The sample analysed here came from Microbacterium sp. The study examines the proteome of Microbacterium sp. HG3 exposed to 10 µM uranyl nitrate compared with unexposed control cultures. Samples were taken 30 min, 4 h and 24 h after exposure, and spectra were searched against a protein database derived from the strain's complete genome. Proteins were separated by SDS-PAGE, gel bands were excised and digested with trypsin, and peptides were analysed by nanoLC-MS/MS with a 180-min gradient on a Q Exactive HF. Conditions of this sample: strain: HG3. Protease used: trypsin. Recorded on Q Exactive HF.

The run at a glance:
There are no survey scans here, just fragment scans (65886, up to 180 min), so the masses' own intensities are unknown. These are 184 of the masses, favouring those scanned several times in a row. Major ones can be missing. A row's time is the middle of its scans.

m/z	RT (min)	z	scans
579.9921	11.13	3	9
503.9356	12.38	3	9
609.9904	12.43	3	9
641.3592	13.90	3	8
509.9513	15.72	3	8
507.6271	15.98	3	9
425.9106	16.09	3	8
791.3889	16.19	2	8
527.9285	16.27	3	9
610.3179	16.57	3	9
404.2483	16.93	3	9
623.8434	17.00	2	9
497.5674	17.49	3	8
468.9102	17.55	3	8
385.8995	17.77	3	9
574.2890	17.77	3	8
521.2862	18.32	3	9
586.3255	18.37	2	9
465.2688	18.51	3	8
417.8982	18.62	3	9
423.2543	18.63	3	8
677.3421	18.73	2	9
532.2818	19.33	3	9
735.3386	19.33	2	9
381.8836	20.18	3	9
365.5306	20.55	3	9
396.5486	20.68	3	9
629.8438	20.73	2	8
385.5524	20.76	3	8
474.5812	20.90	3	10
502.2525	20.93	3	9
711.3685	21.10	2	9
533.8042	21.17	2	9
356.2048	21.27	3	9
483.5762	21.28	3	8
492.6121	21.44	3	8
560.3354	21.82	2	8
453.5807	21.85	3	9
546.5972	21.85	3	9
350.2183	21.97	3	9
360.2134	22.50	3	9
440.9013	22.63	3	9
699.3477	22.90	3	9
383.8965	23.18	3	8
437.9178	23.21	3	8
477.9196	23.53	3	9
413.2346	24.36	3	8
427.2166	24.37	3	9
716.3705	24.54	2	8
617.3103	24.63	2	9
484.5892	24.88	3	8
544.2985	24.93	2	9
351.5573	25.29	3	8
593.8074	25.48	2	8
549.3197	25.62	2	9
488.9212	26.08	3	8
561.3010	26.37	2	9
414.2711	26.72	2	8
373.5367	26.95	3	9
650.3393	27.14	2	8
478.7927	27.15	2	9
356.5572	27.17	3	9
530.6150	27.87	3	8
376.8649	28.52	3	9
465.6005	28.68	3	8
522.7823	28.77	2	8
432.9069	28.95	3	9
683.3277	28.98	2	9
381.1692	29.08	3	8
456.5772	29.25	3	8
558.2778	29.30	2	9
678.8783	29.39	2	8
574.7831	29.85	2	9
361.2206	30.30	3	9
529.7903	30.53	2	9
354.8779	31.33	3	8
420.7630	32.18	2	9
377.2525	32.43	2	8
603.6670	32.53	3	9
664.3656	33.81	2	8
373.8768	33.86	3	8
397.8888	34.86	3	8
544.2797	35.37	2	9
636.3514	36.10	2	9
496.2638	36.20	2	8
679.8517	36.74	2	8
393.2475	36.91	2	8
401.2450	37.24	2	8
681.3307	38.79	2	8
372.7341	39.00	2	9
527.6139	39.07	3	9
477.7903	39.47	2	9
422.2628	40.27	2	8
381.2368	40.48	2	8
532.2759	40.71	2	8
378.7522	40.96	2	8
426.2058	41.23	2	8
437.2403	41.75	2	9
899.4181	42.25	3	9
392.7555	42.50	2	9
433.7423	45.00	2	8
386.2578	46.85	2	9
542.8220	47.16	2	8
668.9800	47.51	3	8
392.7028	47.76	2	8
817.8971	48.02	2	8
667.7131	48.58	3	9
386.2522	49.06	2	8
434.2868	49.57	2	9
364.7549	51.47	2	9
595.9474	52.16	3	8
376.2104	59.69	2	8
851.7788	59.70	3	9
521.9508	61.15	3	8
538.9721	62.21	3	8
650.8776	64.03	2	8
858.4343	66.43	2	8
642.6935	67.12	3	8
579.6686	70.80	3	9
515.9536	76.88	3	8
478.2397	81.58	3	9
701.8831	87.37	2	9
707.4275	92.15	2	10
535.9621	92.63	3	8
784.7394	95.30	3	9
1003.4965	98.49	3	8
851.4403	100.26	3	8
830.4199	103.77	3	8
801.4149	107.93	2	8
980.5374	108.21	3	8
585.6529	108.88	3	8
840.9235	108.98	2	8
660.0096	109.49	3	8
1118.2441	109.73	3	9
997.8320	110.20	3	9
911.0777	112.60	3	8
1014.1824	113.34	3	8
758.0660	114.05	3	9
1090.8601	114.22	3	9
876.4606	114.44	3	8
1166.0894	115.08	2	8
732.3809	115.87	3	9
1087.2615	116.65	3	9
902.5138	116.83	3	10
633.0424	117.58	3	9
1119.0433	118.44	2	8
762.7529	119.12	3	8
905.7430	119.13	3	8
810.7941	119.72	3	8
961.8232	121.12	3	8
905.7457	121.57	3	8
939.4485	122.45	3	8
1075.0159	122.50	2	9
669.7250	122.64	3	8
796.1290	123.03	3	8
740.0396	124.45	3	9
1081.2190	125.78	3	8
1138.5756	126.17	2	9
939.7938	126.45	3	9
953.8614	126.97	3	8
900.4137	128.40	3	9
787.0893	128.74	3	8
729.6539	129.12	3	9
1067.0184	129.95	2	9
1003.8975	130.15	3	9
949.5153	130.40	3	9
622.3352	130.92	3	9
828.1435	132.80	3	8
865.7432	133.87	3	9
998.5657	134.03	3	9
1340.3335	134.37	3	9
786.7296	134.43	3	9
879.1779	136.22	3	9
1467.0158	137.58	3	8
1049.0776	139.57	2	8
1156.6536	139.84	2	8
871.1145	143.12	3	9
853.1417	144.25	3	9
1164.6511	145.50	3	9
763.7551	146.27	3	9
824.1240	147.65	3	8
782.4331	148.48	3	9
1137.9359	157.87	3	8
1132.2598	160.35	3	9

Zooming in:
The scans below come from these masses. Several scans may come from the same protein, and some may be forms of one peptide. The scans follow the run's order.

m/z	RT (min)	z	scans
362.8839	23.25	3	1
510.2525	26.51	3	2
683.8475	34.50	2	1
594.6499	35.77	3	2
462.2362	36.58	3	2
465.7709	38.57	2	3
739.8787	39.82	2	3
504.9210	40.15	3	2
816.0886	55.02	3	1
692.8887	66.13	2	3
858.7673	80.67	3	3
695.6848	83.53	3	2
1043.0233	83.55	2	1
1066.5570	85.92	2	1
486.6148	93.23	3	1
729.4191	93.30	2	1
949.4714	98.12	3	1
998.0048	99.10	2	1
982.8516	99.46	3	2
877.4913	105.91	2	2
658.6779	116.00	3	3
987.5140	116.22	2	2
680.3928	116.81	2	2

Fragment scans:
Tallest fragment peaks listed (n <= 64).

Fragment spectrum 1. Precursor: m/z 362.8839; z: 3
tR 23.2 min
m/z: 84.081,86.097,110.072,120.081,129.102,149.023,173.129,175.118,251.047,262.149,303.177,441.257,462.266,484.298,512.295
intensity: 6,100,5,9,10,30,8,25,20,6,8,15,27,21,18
Peptide: RGLNAISLSR, 0.99
Fragment ions: 86.097 imm(L/I), 175.118 y1, 262.149 y2, 441.257 b4, 462.266 y4, 484.298 a5, 512.295 b5

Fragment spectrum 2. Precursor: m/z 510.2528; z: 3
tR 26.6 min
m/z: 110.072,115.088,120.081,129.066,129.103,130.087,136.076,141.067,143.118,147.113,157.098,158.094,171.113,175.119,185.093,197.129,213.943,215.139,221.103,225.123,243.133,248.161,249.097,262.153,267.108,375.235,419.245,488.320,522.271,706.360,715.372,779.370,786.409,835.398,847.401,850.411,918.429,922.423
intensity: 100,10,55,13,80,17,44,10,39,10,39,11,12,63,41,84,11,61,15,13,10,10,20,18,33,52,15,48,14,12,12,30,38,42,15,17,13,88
Peptide: ELAVEHADAAM[+15.9949]LSR, 0.99
Fragment ions: 110.072 imm(H), 158.094 y1-NH3, 175.119 y1, 215.139 a2, 225.123 b2-H2O, 243.133 b2, 262.153 y2, 375.235 y3, 522.271 y4, 715.372 y7-CH4SO, 779.370 y7, 786.409 y8-CH4SO, 847.401 b8-H2O, 850.411 y8, 918.429 b9-H2O

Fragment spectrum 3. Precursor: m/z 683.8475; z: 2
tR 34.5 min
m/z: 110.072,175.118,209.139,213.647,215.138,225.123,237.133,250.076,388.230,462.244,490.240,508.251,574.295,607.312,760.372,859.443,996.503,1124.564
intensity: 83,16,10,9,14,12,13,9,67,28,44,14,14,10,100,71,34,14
Peptide: ELGAHVWADGGVR, 0.99
Fragment ions: 110.072 imm(H), 175.118 y1, 209.139 internal-HV-CO, 215.138 a2, 225.123 b2-H2O, 237.133 internal-HV, 388.230 y4, 490.240 b9²⁺, 508.251 b5, 574.295 y6, 760.372 y7, 859.443 y8, 996.503 y9, 1124.564 y11

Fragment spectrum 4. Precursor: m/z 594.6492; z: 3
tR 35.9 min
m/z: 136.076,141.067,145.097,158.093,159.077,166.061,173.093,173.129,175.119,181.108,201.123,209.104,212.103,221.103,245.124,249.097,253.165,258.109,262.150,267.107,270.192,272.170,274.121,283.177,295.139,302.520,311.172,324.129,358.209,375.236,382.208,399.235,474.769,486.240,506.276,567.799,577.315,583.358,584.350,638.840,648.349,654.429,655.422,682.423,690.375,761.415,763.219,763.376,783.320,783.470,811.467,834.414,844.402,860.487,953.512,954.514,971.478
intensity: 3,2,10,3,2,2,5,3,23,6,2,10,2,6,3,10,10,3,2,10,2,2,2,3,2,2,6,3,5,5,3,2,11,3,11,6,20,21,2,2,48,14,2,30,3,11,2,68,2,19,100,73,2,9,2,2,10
Against scan 2, this peptide measures about 253.19 Da heavier. Recurring here: scan 2's y1, y2 and y3.
Peptide: LRELAVEHADAAMLSR, 0.99
Fragment ions: 158.093 y1-NH3, 173.129 internal-LS-CO, 175.119 y1, 181.108 internal-HA-CO, 201.123 internal-LS, 209.104 internal-HA, 245.124 y2-NH3, 249.097 internal-EH-H2O, 253.165 b2-NH3, 258.109 internal-ADA, 262.150 y2, 267.107 internal-EH, 270.192 b2, 274.121 internal-AAM, 283.177 b5-H2O²⁺, 324.129 internal-HAD, 358.209 y3-NH3, 375.236 y3, 382.208 b3-NH3, 399.235 b3, 474.769 b8²⁺, 486.240 y9²⁺, 506.276 y4, 567.799 b10²⁺, 577.315 y5, 583.358 b5, 638.840 b12²⁺, 648.349 y6, 654.429 a6, 682.423 b6, 763.376 y7, 783.470 a7, 811.467 b7, 834.414 y8, 971.478 y9

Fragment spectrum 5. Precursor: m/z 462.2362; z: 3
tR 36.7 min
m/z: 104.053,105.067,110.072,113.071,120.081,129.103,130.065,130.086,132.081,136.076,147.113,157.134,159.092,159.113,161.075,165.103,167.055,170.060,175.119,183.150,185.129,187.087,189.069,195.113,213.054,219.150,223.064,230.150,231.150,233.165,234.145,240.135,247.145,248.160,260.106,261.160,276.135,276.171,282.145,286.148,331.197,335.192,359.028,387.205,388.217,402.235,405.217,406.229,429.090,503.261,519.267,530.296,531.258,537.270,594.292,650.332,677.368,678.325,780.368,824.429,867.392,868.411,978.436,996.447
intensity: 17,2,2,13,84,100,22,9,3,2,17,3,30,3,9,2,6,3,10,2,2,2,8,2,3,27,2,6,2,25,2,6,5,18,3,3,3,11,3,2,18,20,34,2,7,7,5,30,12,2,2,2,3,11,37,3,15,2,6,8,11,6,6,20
Peptide: LFKESWGMASTK, 0.99
Fragment ions: 104.053 imm(M), 120.081 imm(F), 129.103 y1-H2O, 130.086 y1-NH3, 147.113 y1, 159.092 y3-H2O²⁺, 161.075 internal-GM-CO, 189.069 internal-GM, 230.150 y2-H2O, 233.165 a2, 248.160 y2, 260.106 internal-GMA, 261.160 b2, 276.171 internal-FK, 335.192 y3, 387.205 b6-H2O²⁺, 388.217 y4-H2O, 406.229 y4, 531.258 internal-KESW, 537.270 y5, 594.292 y6, 780.368 y7, 978.436 y9-H2O, 996.447 y9

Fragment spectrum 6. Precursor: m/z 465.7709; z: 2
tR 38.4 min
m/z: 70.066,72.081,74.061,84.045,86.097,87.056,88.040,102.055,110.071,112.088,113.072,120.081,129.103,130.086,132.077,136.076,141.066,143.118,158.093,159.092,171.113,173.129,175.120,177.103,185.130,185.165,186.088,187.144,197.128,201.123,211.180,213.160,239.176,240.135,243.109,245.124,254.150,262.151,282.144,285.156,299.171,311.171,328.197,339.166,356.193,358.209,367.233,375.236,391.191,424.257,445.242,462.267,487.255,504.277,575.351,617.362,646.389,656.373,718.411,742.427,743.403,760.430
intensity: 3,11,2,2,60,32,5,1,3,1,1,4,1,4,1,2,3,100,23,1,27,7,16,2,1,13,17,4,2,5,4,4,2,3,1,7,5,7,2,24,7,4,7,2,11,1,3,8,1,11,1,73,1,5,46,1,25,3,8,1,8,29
Against scan 1, this peptide measures about 156.10 Da lighter. Recurring here: that scan's y1, y2 and y4. Shifted by that mass: scan 1's b4 to 285.156 (b3 here), b5 to 356.193 (b4 here).
Peptide: GLNAISLSR, 0.99
Fragment ions: 86.097 imm(L/I), 87.056 imm(N), 112.088 imm(R-NH3), 143.118 a2, 158.093 y1-NH3, 171.113 b2, 173.129 internal-IS-CO, 175.120 y1, 185.130 internal-AI, 186.088 internal-NA, 201.123 internal-IS, 245.124 y2-NH3, 262.151 y2, 285.156 b3, 299.171 internal-LNA, 328.197 a4, 339.166 b4-NH3, 356.193 b4, 358.209 y3-NH3, 375.236 y3, 445.242 y4-NH3, 462.267 y4, 575.351 y5, 646.389 y6, 742.427 y7-H2O, 743.403 y7-NH3, 760.430 y7

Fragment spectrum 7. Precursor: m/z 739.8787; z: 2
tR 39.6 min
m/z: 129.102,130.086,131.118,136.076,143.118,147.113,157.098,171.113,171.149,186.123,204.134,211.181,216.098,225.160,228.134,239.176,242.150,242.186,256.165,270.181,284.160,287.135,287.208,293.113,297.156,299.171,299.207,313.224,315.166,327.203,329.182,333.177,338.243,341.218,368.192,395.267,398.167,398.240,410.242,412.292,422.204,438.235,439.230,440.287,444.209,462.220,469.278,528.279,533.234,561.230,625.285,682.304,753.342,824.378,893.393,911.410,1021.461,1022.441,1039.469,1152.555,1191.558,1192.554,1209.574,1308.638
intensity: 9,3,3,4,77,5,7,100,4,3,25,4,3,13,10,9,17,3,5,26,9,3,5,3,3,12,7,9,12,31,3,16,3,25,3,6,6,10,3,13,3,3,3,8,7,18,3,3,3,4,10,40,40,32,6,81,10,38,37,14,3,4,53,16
Peptide: AVVGLQSAAGYEEGK, 0.99
Fragment ions: 129.102 y1-H2O, 130.086 y1-NH3, 136.076 imm(Y), 143.118 a2, 147.113 y1, 157.098 internal-VG, 171.113 b2, 186.123 y2-H2O, 204.134 y2, 216.098 internal-QS, 242.150 internal-LQ, 242.186 a3, 256.165 internal-VVG, 270.181 b3, 287.135 internal-QSA, 293.113 internal-YE, 299.171 internal-GLQ, 299.207 a4, 315.166 y3-H2O, 327.203 b4, 329.182 internal-LQS, 333.177 y3, 398.240 internal-VGLQ, 412.292 a5, 440.287 b5, 444.209 y4-H2O, 462.220 y4, 625.285 y5, 682.304 y6, 753.342 y7, 824.378 y8, 893.393 y9-H2O, 911.410 y9, 1021.461 y10-H2O, 1022.441 y10-NH3, 1039.469 y10, 1152.555 y11, 1191.558 y12-H2O, 1192.554 y12-NH3, 1209.574 y12, 1308.638 y13

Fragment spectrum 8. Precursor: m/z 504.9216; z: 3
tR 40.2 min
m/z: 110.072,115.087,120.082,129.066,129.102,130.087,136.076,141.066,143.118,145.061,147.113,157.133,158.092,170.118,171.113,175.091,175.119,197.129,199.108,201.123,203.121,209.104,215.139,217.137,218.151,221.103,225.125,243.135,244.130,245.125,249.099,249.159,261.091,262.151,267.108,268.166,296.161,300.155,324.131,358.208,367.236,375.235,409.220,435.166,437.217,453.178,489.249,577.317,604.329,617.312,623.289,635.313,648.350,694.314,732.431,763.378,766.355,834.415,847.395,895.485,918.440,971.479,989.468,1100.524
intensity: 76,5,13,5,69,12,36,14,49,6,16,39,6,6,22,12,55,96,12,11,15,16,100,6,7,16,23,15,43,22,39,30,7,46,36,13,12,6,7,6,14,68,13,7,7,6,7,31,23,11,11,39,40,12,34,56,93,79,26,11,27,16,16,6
Against scan 2, this peptide measures about 15.99 Da lighter. Recurring here: scan 2's b2, y1, y2 and y3. Shifted by that mass: that scan's y7 to 763.378, y8 to 834.415.
Peptide: ELAVEHADAAMLSR, 0.99
Fragment ions: 110.072 imm(H), 143.118 internal-AV-CO, 158.092 y1-NH3, 171.113 internal-AV, 175.119 y1, 201.123 internal-LS, 209.104 internal-HA, 215.139 a2, 225.125 b2-H2O, 243.135 b2, 245.125 y2-NH3, 249.099 internal-EH-H2O, 262.151 y2, 267.108 internal-EH, 296.161 b3-H2O, 300.155 internal-AVE, 324.131 internal-HAD, 358.208 y3-NH3, 375.235 y3, 437.217 internal-AVEH, 489.249 y4-NH3, 577.317 y5, 648.350 y6, 763.378 y7, 834.415 y8, 847.395 b8-H2O, 918.440 b9-H2O, 971.479 y9, 989.468 b10-H2O, 1100.524 y10

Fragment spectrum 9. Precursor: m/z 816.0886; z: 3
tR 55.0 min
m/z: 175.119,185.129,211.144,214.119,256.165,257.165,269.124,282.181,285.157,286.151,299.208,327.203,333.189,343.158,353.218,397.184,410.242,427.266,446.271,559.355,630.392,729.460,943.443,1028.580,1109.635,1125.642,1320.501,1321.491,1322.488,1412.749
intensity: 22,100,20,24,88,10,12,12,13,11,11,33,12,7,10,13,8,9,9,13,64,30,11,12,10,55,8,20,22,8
Peptide: ALAAAGVDVLVVDTAHGHQEGM[+15.9949]LR, 0.60
Fragment ions: 175.119 y1, 185.129 b2, 214.119 internal-AAA, 256.165 b3, 299.208 a4, 327.203 b4, 343.158 internal-AGVD, 943.443 y8
Further peaks fit a co-eluting peptide: SGMC[+57.0215]NIC[+57.0215]HTMQPGNQVALLSAR, charge 3, m/z 815.71; its peaks: 333.189 y3, 446.271 y4, 559.355 y5, 630.392 y6, 729.460 y7, 1028.580 y10, 1125.642 y11, 1320.501 b11

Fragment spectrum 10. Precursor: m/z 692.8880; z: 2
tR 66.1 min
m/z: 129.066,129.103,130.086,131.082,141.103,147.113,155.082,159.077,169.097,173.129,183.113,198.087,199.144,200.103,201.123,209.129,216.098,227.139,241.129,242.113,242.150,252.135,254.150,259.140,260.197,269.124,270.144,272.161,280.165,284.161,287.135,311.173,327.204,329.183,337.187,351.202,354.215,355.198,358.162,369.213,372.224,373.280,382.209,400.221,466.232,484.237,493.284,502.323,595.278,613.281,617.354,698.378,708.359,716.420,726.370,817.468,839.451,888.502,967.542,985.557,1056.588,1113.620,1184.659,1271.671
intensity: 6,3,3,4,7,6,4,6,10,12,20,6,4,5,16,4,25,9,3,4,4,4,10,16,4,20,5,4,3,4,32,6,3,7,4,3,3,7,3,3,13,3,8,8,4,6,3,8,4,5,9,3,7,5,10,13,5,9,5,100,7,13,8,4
Peptide: LSAGAPATVDELLK, 0.99
Fragment ions: 129.066 internal-AG, 129.103 y1-H2O, 130.086 y1-NH3, 131.082 internal-SA-CO, 141.103 internal-AP-CO, 147.113 y1, 159.077 internal-SA, 169.097 internal-AP, 173.129 a2, 183.113 b2-H2O, 198.087 internal-SAG-H2O, 200.103 internal-AGA, 201.123 b2, 216.098 internal-SAG, 252.135 internal-PAT-H2O, 254.150 b3-H2O, 260.197 y2, 270.144 internal-PAT, 272.161 b3, 287.135 internal-SAGA, 311.173 b4-H2O, 329.183 b4, 358.162 internal-DEL, 369.213 internal-PATV, 372.224 a5, 373.280 y3, 382.209 b5-H2O, 400.221 b5, 493.284 y9²⁺, 502.323 y4, 613.281 internal-PATVDE, 617.354 y5, 716.420 y6, 817.468 y7, 888.502 y8, 967.542 y9-H2O, 985.557 y9, 1056.588 y10, 1113.620 y11, 1184.659 y12, 1271.671 y13

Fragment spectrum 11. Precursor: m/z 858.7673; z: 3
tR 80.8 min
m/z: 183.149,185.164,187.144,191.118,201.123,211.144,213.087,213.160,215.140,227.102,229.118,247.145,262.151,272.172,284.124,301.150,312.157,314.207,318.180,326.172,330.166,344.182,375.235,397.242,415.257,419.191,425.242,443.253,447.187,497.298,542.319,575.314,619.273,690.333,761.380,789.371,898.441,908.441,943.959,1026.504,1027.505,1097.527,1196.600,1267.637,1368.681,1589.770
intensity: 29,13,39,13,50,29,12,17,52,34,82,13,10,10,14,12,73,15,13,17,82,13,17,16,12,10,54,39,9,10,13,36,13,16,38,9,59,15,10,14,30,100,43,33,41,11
Peptide: VETLVFAPEGYTAVAQHADAELSR, 0.99
Fragment ions: 185.164 internal-LV-CO, 187.144 internal-TL-CO, 201.123 a2, 213.160 internal-LV, 215.140 internal-TL, 227.102 internal-PE, 229.118 b2, 247.145 internal-VF, 262.151 y2, 284.124 internal-PEG, 312.157 b3-H2O, 314.207 internal-TLV, 318.180 internal-VFA, 326.172 internal-ETL-H2O, 330.166 b3, 344.182 internal-ETL, 375.235 y3, 415.257 a4, 425.242 b4-H2O, 443.253 b4, 447.187 internal-PEGY, 542.319 b5, 575.314 y5, 619.273 internal-PEGYTA, 690.333 y6, 761.380 y7, 898.441 y8, 1026.504 y9, 1027.505 b20-NH3²⁺, 1097.527 y10, 1196.600 y11, 1267.637 y12, 1368.681 y13

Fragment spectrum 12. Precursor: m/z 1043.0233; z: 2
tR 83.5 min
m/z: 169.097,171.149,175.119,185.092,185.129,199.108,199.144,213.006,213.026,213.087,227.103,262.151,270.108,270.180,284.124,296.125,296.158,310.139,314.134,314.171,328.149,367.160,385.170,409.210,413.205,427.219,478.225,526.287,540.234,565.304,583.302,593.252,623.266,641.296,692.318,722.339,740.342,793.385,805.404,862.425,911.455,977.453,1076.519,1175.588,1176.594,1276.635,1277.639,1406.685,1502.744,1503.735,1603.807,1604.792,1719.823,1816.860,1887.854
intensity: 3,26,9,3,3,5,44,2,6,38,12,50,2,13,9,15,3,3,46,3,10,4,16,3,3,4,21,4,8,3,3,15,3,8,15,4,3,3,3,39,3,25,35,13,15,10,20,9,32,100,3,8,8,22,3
Peptide: VVAPDTPETVVDGLVDTDSR, 0.99
Fragment ions: 169.097 internal-AP, 171.149 a2, 175.119 y1, 185.092 internal-PD-CO, 199.108 internal-TP, 199.144 b2, 213.087 internal-PD, 227.103 internal-PE, 262.151 y2, 270.180 b3, 284.124 internal-APD, 296.125 internal-PDT-H2O, 310.139 internal-TPE-H2O, 314.134 internal-PDT, 314.171 internal-VVD, 328.149 internal-TPE, 385.170 internal-APDT, 427.219 internal-PETV, 478.225 y4, 526.287 internal-PETVV, 583.302 b6, 593.252 y5, 692.318 y6, 793.385 y15-H2O²⁺, 805.404 y7, 862.425 y8, 977.453 y9, 1076.519 y10, 1175.588 y11, 1176.594 y11 13C, 1276.635 y12, 1502.744 y14

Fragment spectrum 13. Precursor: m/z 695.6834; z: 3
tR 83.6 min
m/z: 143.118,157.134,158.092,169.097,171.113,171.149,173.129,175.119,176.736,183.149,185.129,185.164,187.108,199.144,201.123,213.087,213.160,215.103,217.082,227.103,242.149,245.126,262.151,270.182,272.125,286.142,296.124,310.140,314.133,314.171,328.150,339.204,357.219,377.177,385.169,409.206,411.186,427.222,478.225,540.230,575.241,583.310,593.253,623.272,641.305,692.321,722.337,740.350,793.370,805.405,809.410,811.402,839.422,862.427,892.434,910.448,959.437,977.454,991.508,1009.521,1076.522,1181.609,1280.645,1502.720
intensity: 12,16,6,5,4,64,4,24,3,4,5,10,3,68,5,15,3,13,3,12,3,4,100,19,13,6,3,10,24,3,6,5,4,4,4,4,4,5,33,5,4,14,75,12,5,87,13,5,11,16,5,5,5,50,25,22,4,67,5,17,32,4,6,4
The same neutral mass as scan 12, in a different charge state and at about the same time. The peaks in common include scan 12's y2, y4, y5, y6, y7, y8, y9 and y10.
Peptide: VVAPDTPETVVDGLVDTDSR, 0.99
Fragment ions: 143.118 internal-VA-CO, 158.092 y1-NH3, 169.097 internal-AP, 171.113 internal-VA, 171.149 a2, 173.129 internal-TV-CO, 175.119 y1, 185.164 internal-LV-CO, 187.108 internal-VD-CO, 199.144 b2, 201.123 internal-TV, 213.087 internal-PD, 213.160 internal-LV, 215.103 internal-VD, 217.082 internal-DT, 227.103 internal-PE, 245.126 y2-NH3, 262.151 y2, 270.182 b3, 272.125 internal-VDG, 286.142 internal-DGL, 296.124 internal-PDT-H2O, 310.140 internal-TPE-H2O, 314.133 internal-PDT, 314.171 internal-VVD, 328.150 internal-TPE, 377.177 y3, 385.169 internal-APDT, 411.186 internal-PDTP, 427.222 internal-PETV, 478.225 y4, 540.230 internal-PDTPE, 575.241 y5-H2O, 583.310 b6, 593.253 y5, 692.321 y6, 805.405 y7, 809.410 b8, 862.427 y8, 892.434 b9-H2O, 910.448 b9, 959.437 y9-H2O, 977.454 y9, 991.508 b10-H2O, 1009.521 b10, 1076.522 y10, 1280.645 b13

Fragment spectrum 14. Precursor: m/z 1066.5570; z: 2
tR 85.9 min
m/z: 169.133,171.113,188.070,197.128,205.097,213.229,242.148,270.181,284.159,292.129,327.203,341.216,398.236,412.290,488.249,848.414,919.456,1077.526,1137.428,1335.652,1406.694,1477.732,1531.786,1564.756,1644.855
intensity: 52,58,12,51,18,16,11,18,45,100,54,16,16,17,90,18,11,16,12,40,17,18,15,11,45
Against scan 7, this peptide measures about 653.36 Da heavier. Shared peaks include that scan's b2, b3 and b4. Shifted by that mass: that scan's y6 to 1335.652 (y12 here), y7 to 1406.694 (y13 here), y8 to 1477.732 (y14 here), y9 to 1564.756 (y15 here).
Peptide: AVVGLQSAAGYEEGKALPVSW, 0.99
Fragment ions: 169.133 internal-PV-CO, 171.113 b2, 197.128 internal-PV, 205.097 y1, 242.148 internal-LQ, 270.181 b3, 284.159 internal-PVS, 292.129 y2, 327.203 b4, 398.236 internal-VGLQ, 488.249 y4, 1335.652 y12, 1406.694 y13, 1477.732 y14, 1531.786 b16, 1564.756 y15, 1644.855 b17

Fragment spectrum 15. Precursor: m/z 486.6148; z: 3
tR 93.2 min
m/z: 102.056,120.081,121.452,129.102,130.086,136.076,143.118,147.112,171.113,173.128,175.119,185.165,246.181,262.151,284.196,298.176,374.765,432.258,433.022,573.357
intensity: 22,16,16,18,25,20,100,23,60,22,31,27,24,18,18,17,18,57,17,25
Peptide: AVISDIDAVLVDVK picked at isotope +1, 0.90
Fragment ions: 129.102 y1-H2O, 130.086 y1-NH3, 143.118 a2, 147.112 y1, 171.113 b2, 246.181 y2, 284.196 b3, 573.357 y5

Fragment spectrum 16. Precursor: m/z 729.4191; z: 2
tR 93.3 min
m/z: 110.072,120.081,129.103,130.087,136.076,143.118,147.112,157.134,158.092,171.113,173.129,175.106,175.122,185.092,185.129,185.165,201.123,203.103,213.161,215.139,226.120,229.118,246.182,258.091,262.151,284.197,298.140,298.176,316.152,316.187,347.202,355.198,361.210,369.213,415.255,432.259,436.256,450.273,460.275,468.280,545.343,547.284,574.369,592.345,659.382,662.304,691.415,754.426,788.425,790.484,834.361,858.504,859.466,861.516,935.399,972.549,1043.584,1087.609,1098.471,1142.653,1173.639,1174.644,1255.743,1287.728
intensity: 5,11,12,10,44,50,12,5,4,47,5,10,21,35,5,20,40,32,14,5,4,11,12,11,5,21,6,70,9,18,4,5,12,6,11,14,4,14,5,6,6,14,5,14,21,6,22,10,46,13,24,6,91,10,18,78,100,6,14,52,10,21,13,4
Peptide: TTIVALAENLGLSR, 0.99
Fragment ions: 157.134 internal-AL-CO, 158.092 y1-NH3, 173.129 internal-LS-CO, 175.106 a2, 175.122 y1, 185.092 b2-H2O, 185.129 internal-AL, 185.165 internal-IV-CO, 201.123 internal-LS, 203.103 b2, 213.161 internal-IV, 215.139 internal-TI, 262.151 y2, 298.176 b3-H2O, 316.187 b3, 415.255 b4, 432.259 y4, 468.280 b5-H2O, 545.343 y5, 659.382 y6, 788.425 y7, 859.466 y8, 972.549 y9, 1043.584 y10, 1142.653 y11, 1255.743 y12
Further peaks fit a co-eluting peptide: AVISDIDAVLVDVK, charge 2, m/z 728.92; its peaks: 147.112 y1, 171.113 b2, 246.182 y2, 284.197 b3, 361.210 y3, 460.275 y4, 1173.639 y11

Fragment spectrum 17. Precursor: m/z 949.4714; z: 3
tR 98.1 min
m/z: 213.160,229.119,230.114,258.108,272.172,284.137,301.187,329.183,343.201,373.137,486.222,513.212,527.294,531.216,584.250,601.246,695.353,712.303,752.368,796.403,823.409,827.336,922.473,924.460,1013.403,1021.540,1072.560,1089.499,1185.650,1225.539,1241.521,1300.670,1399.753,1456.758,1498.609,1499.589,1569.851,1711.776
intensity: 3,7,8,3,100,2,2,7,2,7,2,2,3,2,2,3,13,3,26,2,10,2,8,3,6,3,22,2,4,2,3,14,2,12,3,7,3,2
Peptide: IVPWNDAQDADLDAADLVVAGPGPGDPR picked at isotope +2, 0.90
Fragment ions: 213.160 b2, 229.119 internal-DL, 258.108 internal-DAA, 272.172 y2, 284.137 internal-PW, 373.137 internal-DAAD, 513.212 internal-PWND, 584.250 internal-PWNDA, 695.353 y7, 712.303 internal-PWNDAQ, 752.368 y8, 796.403 b7, 823.409 y9, 922.473 y10, 924.460 b8, 1021.540 y11, 1225.539 b11

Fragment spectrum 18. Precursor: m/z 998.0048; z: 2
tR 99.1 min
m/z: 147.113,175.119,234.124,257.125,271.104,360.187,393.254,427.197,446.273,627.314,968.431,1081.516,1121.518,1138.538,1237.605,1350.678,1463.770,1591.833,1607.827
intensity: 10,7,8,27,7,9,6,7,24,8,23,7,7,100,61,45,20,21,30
Peptide: SGSGVGSLLVGLYDEDGTLR, 0.90
Fragment ions: 175.119 y1, 271.104 b4-H2O, 427.197 b6-H2O, 446.273 y4, 627.314 b8-H2O, 968.431 y8, 1081.516 y9, 1121.518 y10-NH3, 1138.538 y10, 1237.605 y11, 1350.678 y12, 1463.770 y13, 1607.827 y15

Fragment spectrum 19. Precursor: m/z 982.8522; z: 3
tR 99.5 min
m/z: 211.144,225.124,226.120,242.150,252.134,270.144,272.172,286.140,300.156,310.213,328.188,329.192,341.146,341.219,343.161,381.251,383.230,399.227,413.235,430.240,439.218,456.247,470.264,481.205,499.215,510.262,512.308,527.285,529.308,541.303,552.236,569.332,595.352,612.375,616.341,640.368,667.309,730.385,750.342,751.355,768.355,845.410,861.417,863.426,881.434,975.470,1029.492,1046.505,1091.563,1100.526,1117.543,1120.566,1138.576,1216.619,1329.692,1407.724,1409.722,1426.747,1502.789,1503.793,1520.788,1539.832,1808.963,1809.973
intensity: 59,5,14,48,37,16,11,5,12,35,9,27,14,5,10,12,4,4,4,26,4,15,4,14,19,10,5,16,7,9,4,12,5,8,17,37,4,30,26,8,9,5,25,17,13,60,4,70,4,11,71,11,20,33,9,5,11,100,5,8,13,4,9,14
Peptide: LQVDLAPQDGTPATLPLVAANMNSVTGPR, 0.99
Fragment ions: 211.144 internal-LP, 225.124 b2-NH3, 226.120 internal-PQ, 242.150 b2, 252.134 internal-TPA-H2O, 270.144 internal-TPA, 272.172 y2, 300.156 internal-DLA, 310.213 internal-PLV, 328.188 internal-VDL, 329.192 y3, 341.146 internal-PQD, 341.219 b3, 343.161 internal-QVD, 381.251 internal-PLVA, 383.230 internal-PATL, 399.227 internal-VDLA, 430.240 y4, 439.218 b4-NH3, 456.247 b4, 499.215 internal-PQDGT, 529.308 y5, 569.332 b5, 612.375 a6, 616.341 y6, 640.368 b6, 730.385 y7, 861.417 y8, 975.470 y9, 1046.505 y10, 1100.526 y11-NH3, 1117.543 y11, 1120.566 b11-H2O, 1138.576 b11, 1216.619 y12, 1329.692 y13, 1407.724 b14, 1409.722 y14-NH3, 1426.747 y14, 1502.789 b15-H2O, 1503.793 b15-H2O 13C, 1520.788 b15, 1539.832 y15, 1808.963 y18, 1809.973 y18 13C

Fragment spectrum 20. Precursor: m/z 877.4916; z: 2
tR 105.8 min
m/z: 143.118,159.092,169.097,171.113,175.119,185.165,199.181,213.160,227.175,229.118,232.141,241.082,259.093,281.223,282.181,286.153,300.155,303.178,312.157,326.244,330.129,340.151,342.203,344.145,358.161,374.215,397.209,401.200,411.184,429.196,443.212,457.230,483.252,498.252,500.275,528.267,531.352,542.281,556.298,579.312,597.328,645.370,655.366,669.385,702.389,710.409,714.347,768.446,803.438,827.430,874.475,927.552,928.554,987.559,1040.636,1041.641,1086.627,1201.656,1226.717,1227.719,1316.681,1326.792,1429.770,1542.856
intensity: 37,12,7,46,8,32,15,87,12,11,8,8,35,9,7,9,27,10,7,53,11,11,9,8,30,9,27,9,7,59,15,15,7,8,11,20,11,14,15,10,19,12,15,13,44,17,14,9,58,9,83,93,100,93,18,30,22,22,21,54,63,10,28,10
Peptide: AVEEVWLPALDTVIAK, 0.90
Fragment ions: 143.118 a2, 159.092 imm(W), 171.113 b2, 282.181 internal-LPA, 300.155 b3, 340.151 internal-VEE-H2O, 358.161 internal-VEE, 397.209 internal-PALD, 401.200 a4, 411.184 b4-H2O, 429.196 b4, 457.230 internal-VEEV, 500.275 a5, 528.267 b5, 531.352 y5, 597.328 internal-PALDTV, 714.347 b6, 827.430 b7, 927.552 y9, 928.554 y9 13C, 1040.636 y10, 1226.717 y11
Further peaks fit a co-eluting peptide: VLLIDDVLATGGTLAAGR, charge 2, m/z 878.00; its peaks: 175.119 y1, 213.160 b2, 232.141 y2, 303.178 y3, 326.244 b3, 374.215 y4, 645.370 y7, 669.385 b6, 702.389 y8, 768.446 b7, 803.438 y9, 874.475 y10, 987.559 y11, 1086.627 y12, 1201.656 y13, 1316.681 y14, 1429.770 y15, 1542.856 y16

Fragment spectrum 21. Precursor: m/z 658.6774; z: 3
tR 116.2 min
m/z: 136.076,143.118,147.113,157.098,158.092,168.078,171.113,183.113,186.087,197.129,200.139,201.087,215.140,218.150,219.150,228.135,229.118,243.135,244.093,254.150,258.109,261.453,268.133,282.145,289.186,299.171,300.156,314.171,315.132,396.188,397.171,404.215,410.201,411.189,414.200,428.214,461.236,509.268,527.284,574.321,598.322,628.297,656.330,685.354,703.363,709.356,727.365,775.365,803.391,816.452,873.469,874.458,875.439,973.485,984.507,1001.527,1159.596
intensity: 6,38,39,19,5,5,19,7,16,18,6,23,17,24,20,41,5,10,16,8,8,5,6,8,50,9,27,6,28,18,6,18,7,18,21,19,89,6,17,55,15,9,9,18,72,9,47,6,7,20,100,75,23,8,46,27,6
Peptide: VGAADLAEFVQGLEIGDAAK, 0.99
Fragment ions: 143.118 internal-GL-CO, 147.113 y1, 157.098 b2, 158.092 internal-QG-CO, 171.113 internal-GL, 186.087 internal-QG, 200.139 a3, 201.087 internal-AE, 215.140 internal-LE-CO, 218.150 y2, 228.135 b3, 229.118 internal-DL, 243.135 internal-LE, 244.093 internal-GDA, 258.109 internal-AAD, 289.186 y3, 299.171 b4, 300.156 internal-ADL, 314.171 internal-LAE, 315.132 internal-GAAD, 396.188 b5-H2O, 404.215 y4, 414.200 b5, 428.214 internal-QGLE, 461.236 y5, 509.268 b6-H2O, 527.284 b6, 574.321 y6, 598.322 b7, 685.354 y7-H2O, 703.363 y7, 709.356 b8-H2O, 727.365 b8, 816.452 y8, 873.469 y9, 984.507 y10-NH3, 1001.527 y10

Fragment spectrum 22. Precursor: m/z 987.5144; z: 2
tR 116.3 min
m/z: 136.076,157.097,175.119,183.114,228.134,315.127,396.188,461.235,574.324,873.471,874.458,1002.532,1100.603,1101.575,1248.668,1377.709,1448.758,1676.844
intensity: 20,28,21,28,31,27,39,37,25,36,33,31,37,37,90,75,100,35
The same neutral mass as scan 21, at another charge and at about the same time. The peaks in common include scan 21's b2, b3, y5, y6 and y9.
Peptide: VGAADLAEFVQGLEIGDAAK, 0.90
Fragment ions: 157.097 b2, 228.134 b3, 396.188 b5-H2O, 461.235 y5, 574.324 y6, 873.471 y9, 1100.603 y11, 1101.575 b11

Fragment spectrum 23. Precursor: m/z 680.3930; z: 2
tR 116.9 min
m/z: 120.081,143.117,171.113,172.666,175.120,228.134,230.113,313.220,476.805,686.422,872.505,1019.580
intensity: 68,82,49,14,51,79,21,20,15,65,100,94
Peptide: GLGLFWAVELVR, 0.99
Fragment ions: 120.081 imm(F), 143.117 a2, 171.113 b2, 175.120 y1, 228.134 b3, 686.422 y6, 872.505 y7, 1019.580 y8

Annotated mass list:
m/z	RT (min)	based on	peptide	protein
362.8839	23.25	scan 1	RGLNAISLSR	purB
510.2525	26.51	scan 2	ELAVEHADAAM[+15.9949]LSR	purB
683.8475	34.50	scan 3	ELGAHVWADGGVR	guaB1
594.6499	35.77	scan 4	LRELAVEHADAAMLSR	purB
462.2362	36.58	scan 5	LFKESWGMASTK	guaB1
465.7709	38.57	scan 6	GLNAISLSR	purB
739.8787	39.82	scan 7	AVVGLQSAAGYEEGK	guaB1
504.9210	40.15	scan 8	ELAVEHADAAMLSR	purB
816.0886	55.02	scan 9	ALAAAGVDVLVVDTAHGHQEGM[+15.9949]LR (uncertain)	guaB1, if the peptide is right
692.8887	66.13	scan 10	LSAGAPATVDELLK	-
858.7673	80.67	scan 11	VETLVFAPEGYTAVAQHADAELSR	-
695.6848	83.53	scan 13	VVAPDTPETVVDGLVDTDSR	-
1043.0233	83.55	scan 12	VVAPDTPETVVDGLVDTDSR	-
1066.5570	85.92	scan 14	AVVGLQSAAGYEEGKALPVSW	guaB1
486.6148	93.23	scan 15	AVISDIDAVLVDVK picked at isotope +1	-
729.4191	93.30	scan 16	TTIVALAENLGLSR	Lrp/AsnC family transcriptional regulator (A0ACD4B146)
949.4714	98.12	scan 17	IVPWNDAQDADLDAADLVVAGPGPGDPR picked at isotope +2	-
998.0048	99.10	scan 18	SGSGVGSLLVGLYDEDGTLR	-
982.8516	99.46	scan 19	LQVDLAPQDGTPATLPLVAANMNSVTGPR	guaB1
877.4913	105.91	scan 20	AVEEVWLPALDTVIAK	purB
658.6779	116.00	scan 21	VGAADLAEFVQGLEIGDAAK	purB
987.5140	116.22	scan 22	VGAADLAEFVQGLEIGDAAK	purB
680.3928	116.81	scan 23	GLGLFWAVELVR	Aspartate aminotransferase family protein (A0ACD4B3J6)

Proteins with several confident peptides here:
- Scans 1, 2, 4, 6, 8, 20, 21 and 22: 6 peptides of Adenylosuccinate lyase (purB, A0ACD4BAY7, Microbacterium maritypicum). These scans cover residues 139-170, 363-372 and 421-440 of its 460 residues.
- Scans 3, 5, 7, 14 and 19: 5 peptides of GMP reductase (guaB1, A0AAJ5V6T2, Microbacterium maritypicum). These scans cover residues 30-58, 333-345, 385-396 and 464-484 of its 484 residues. Scan 9 may belong here too.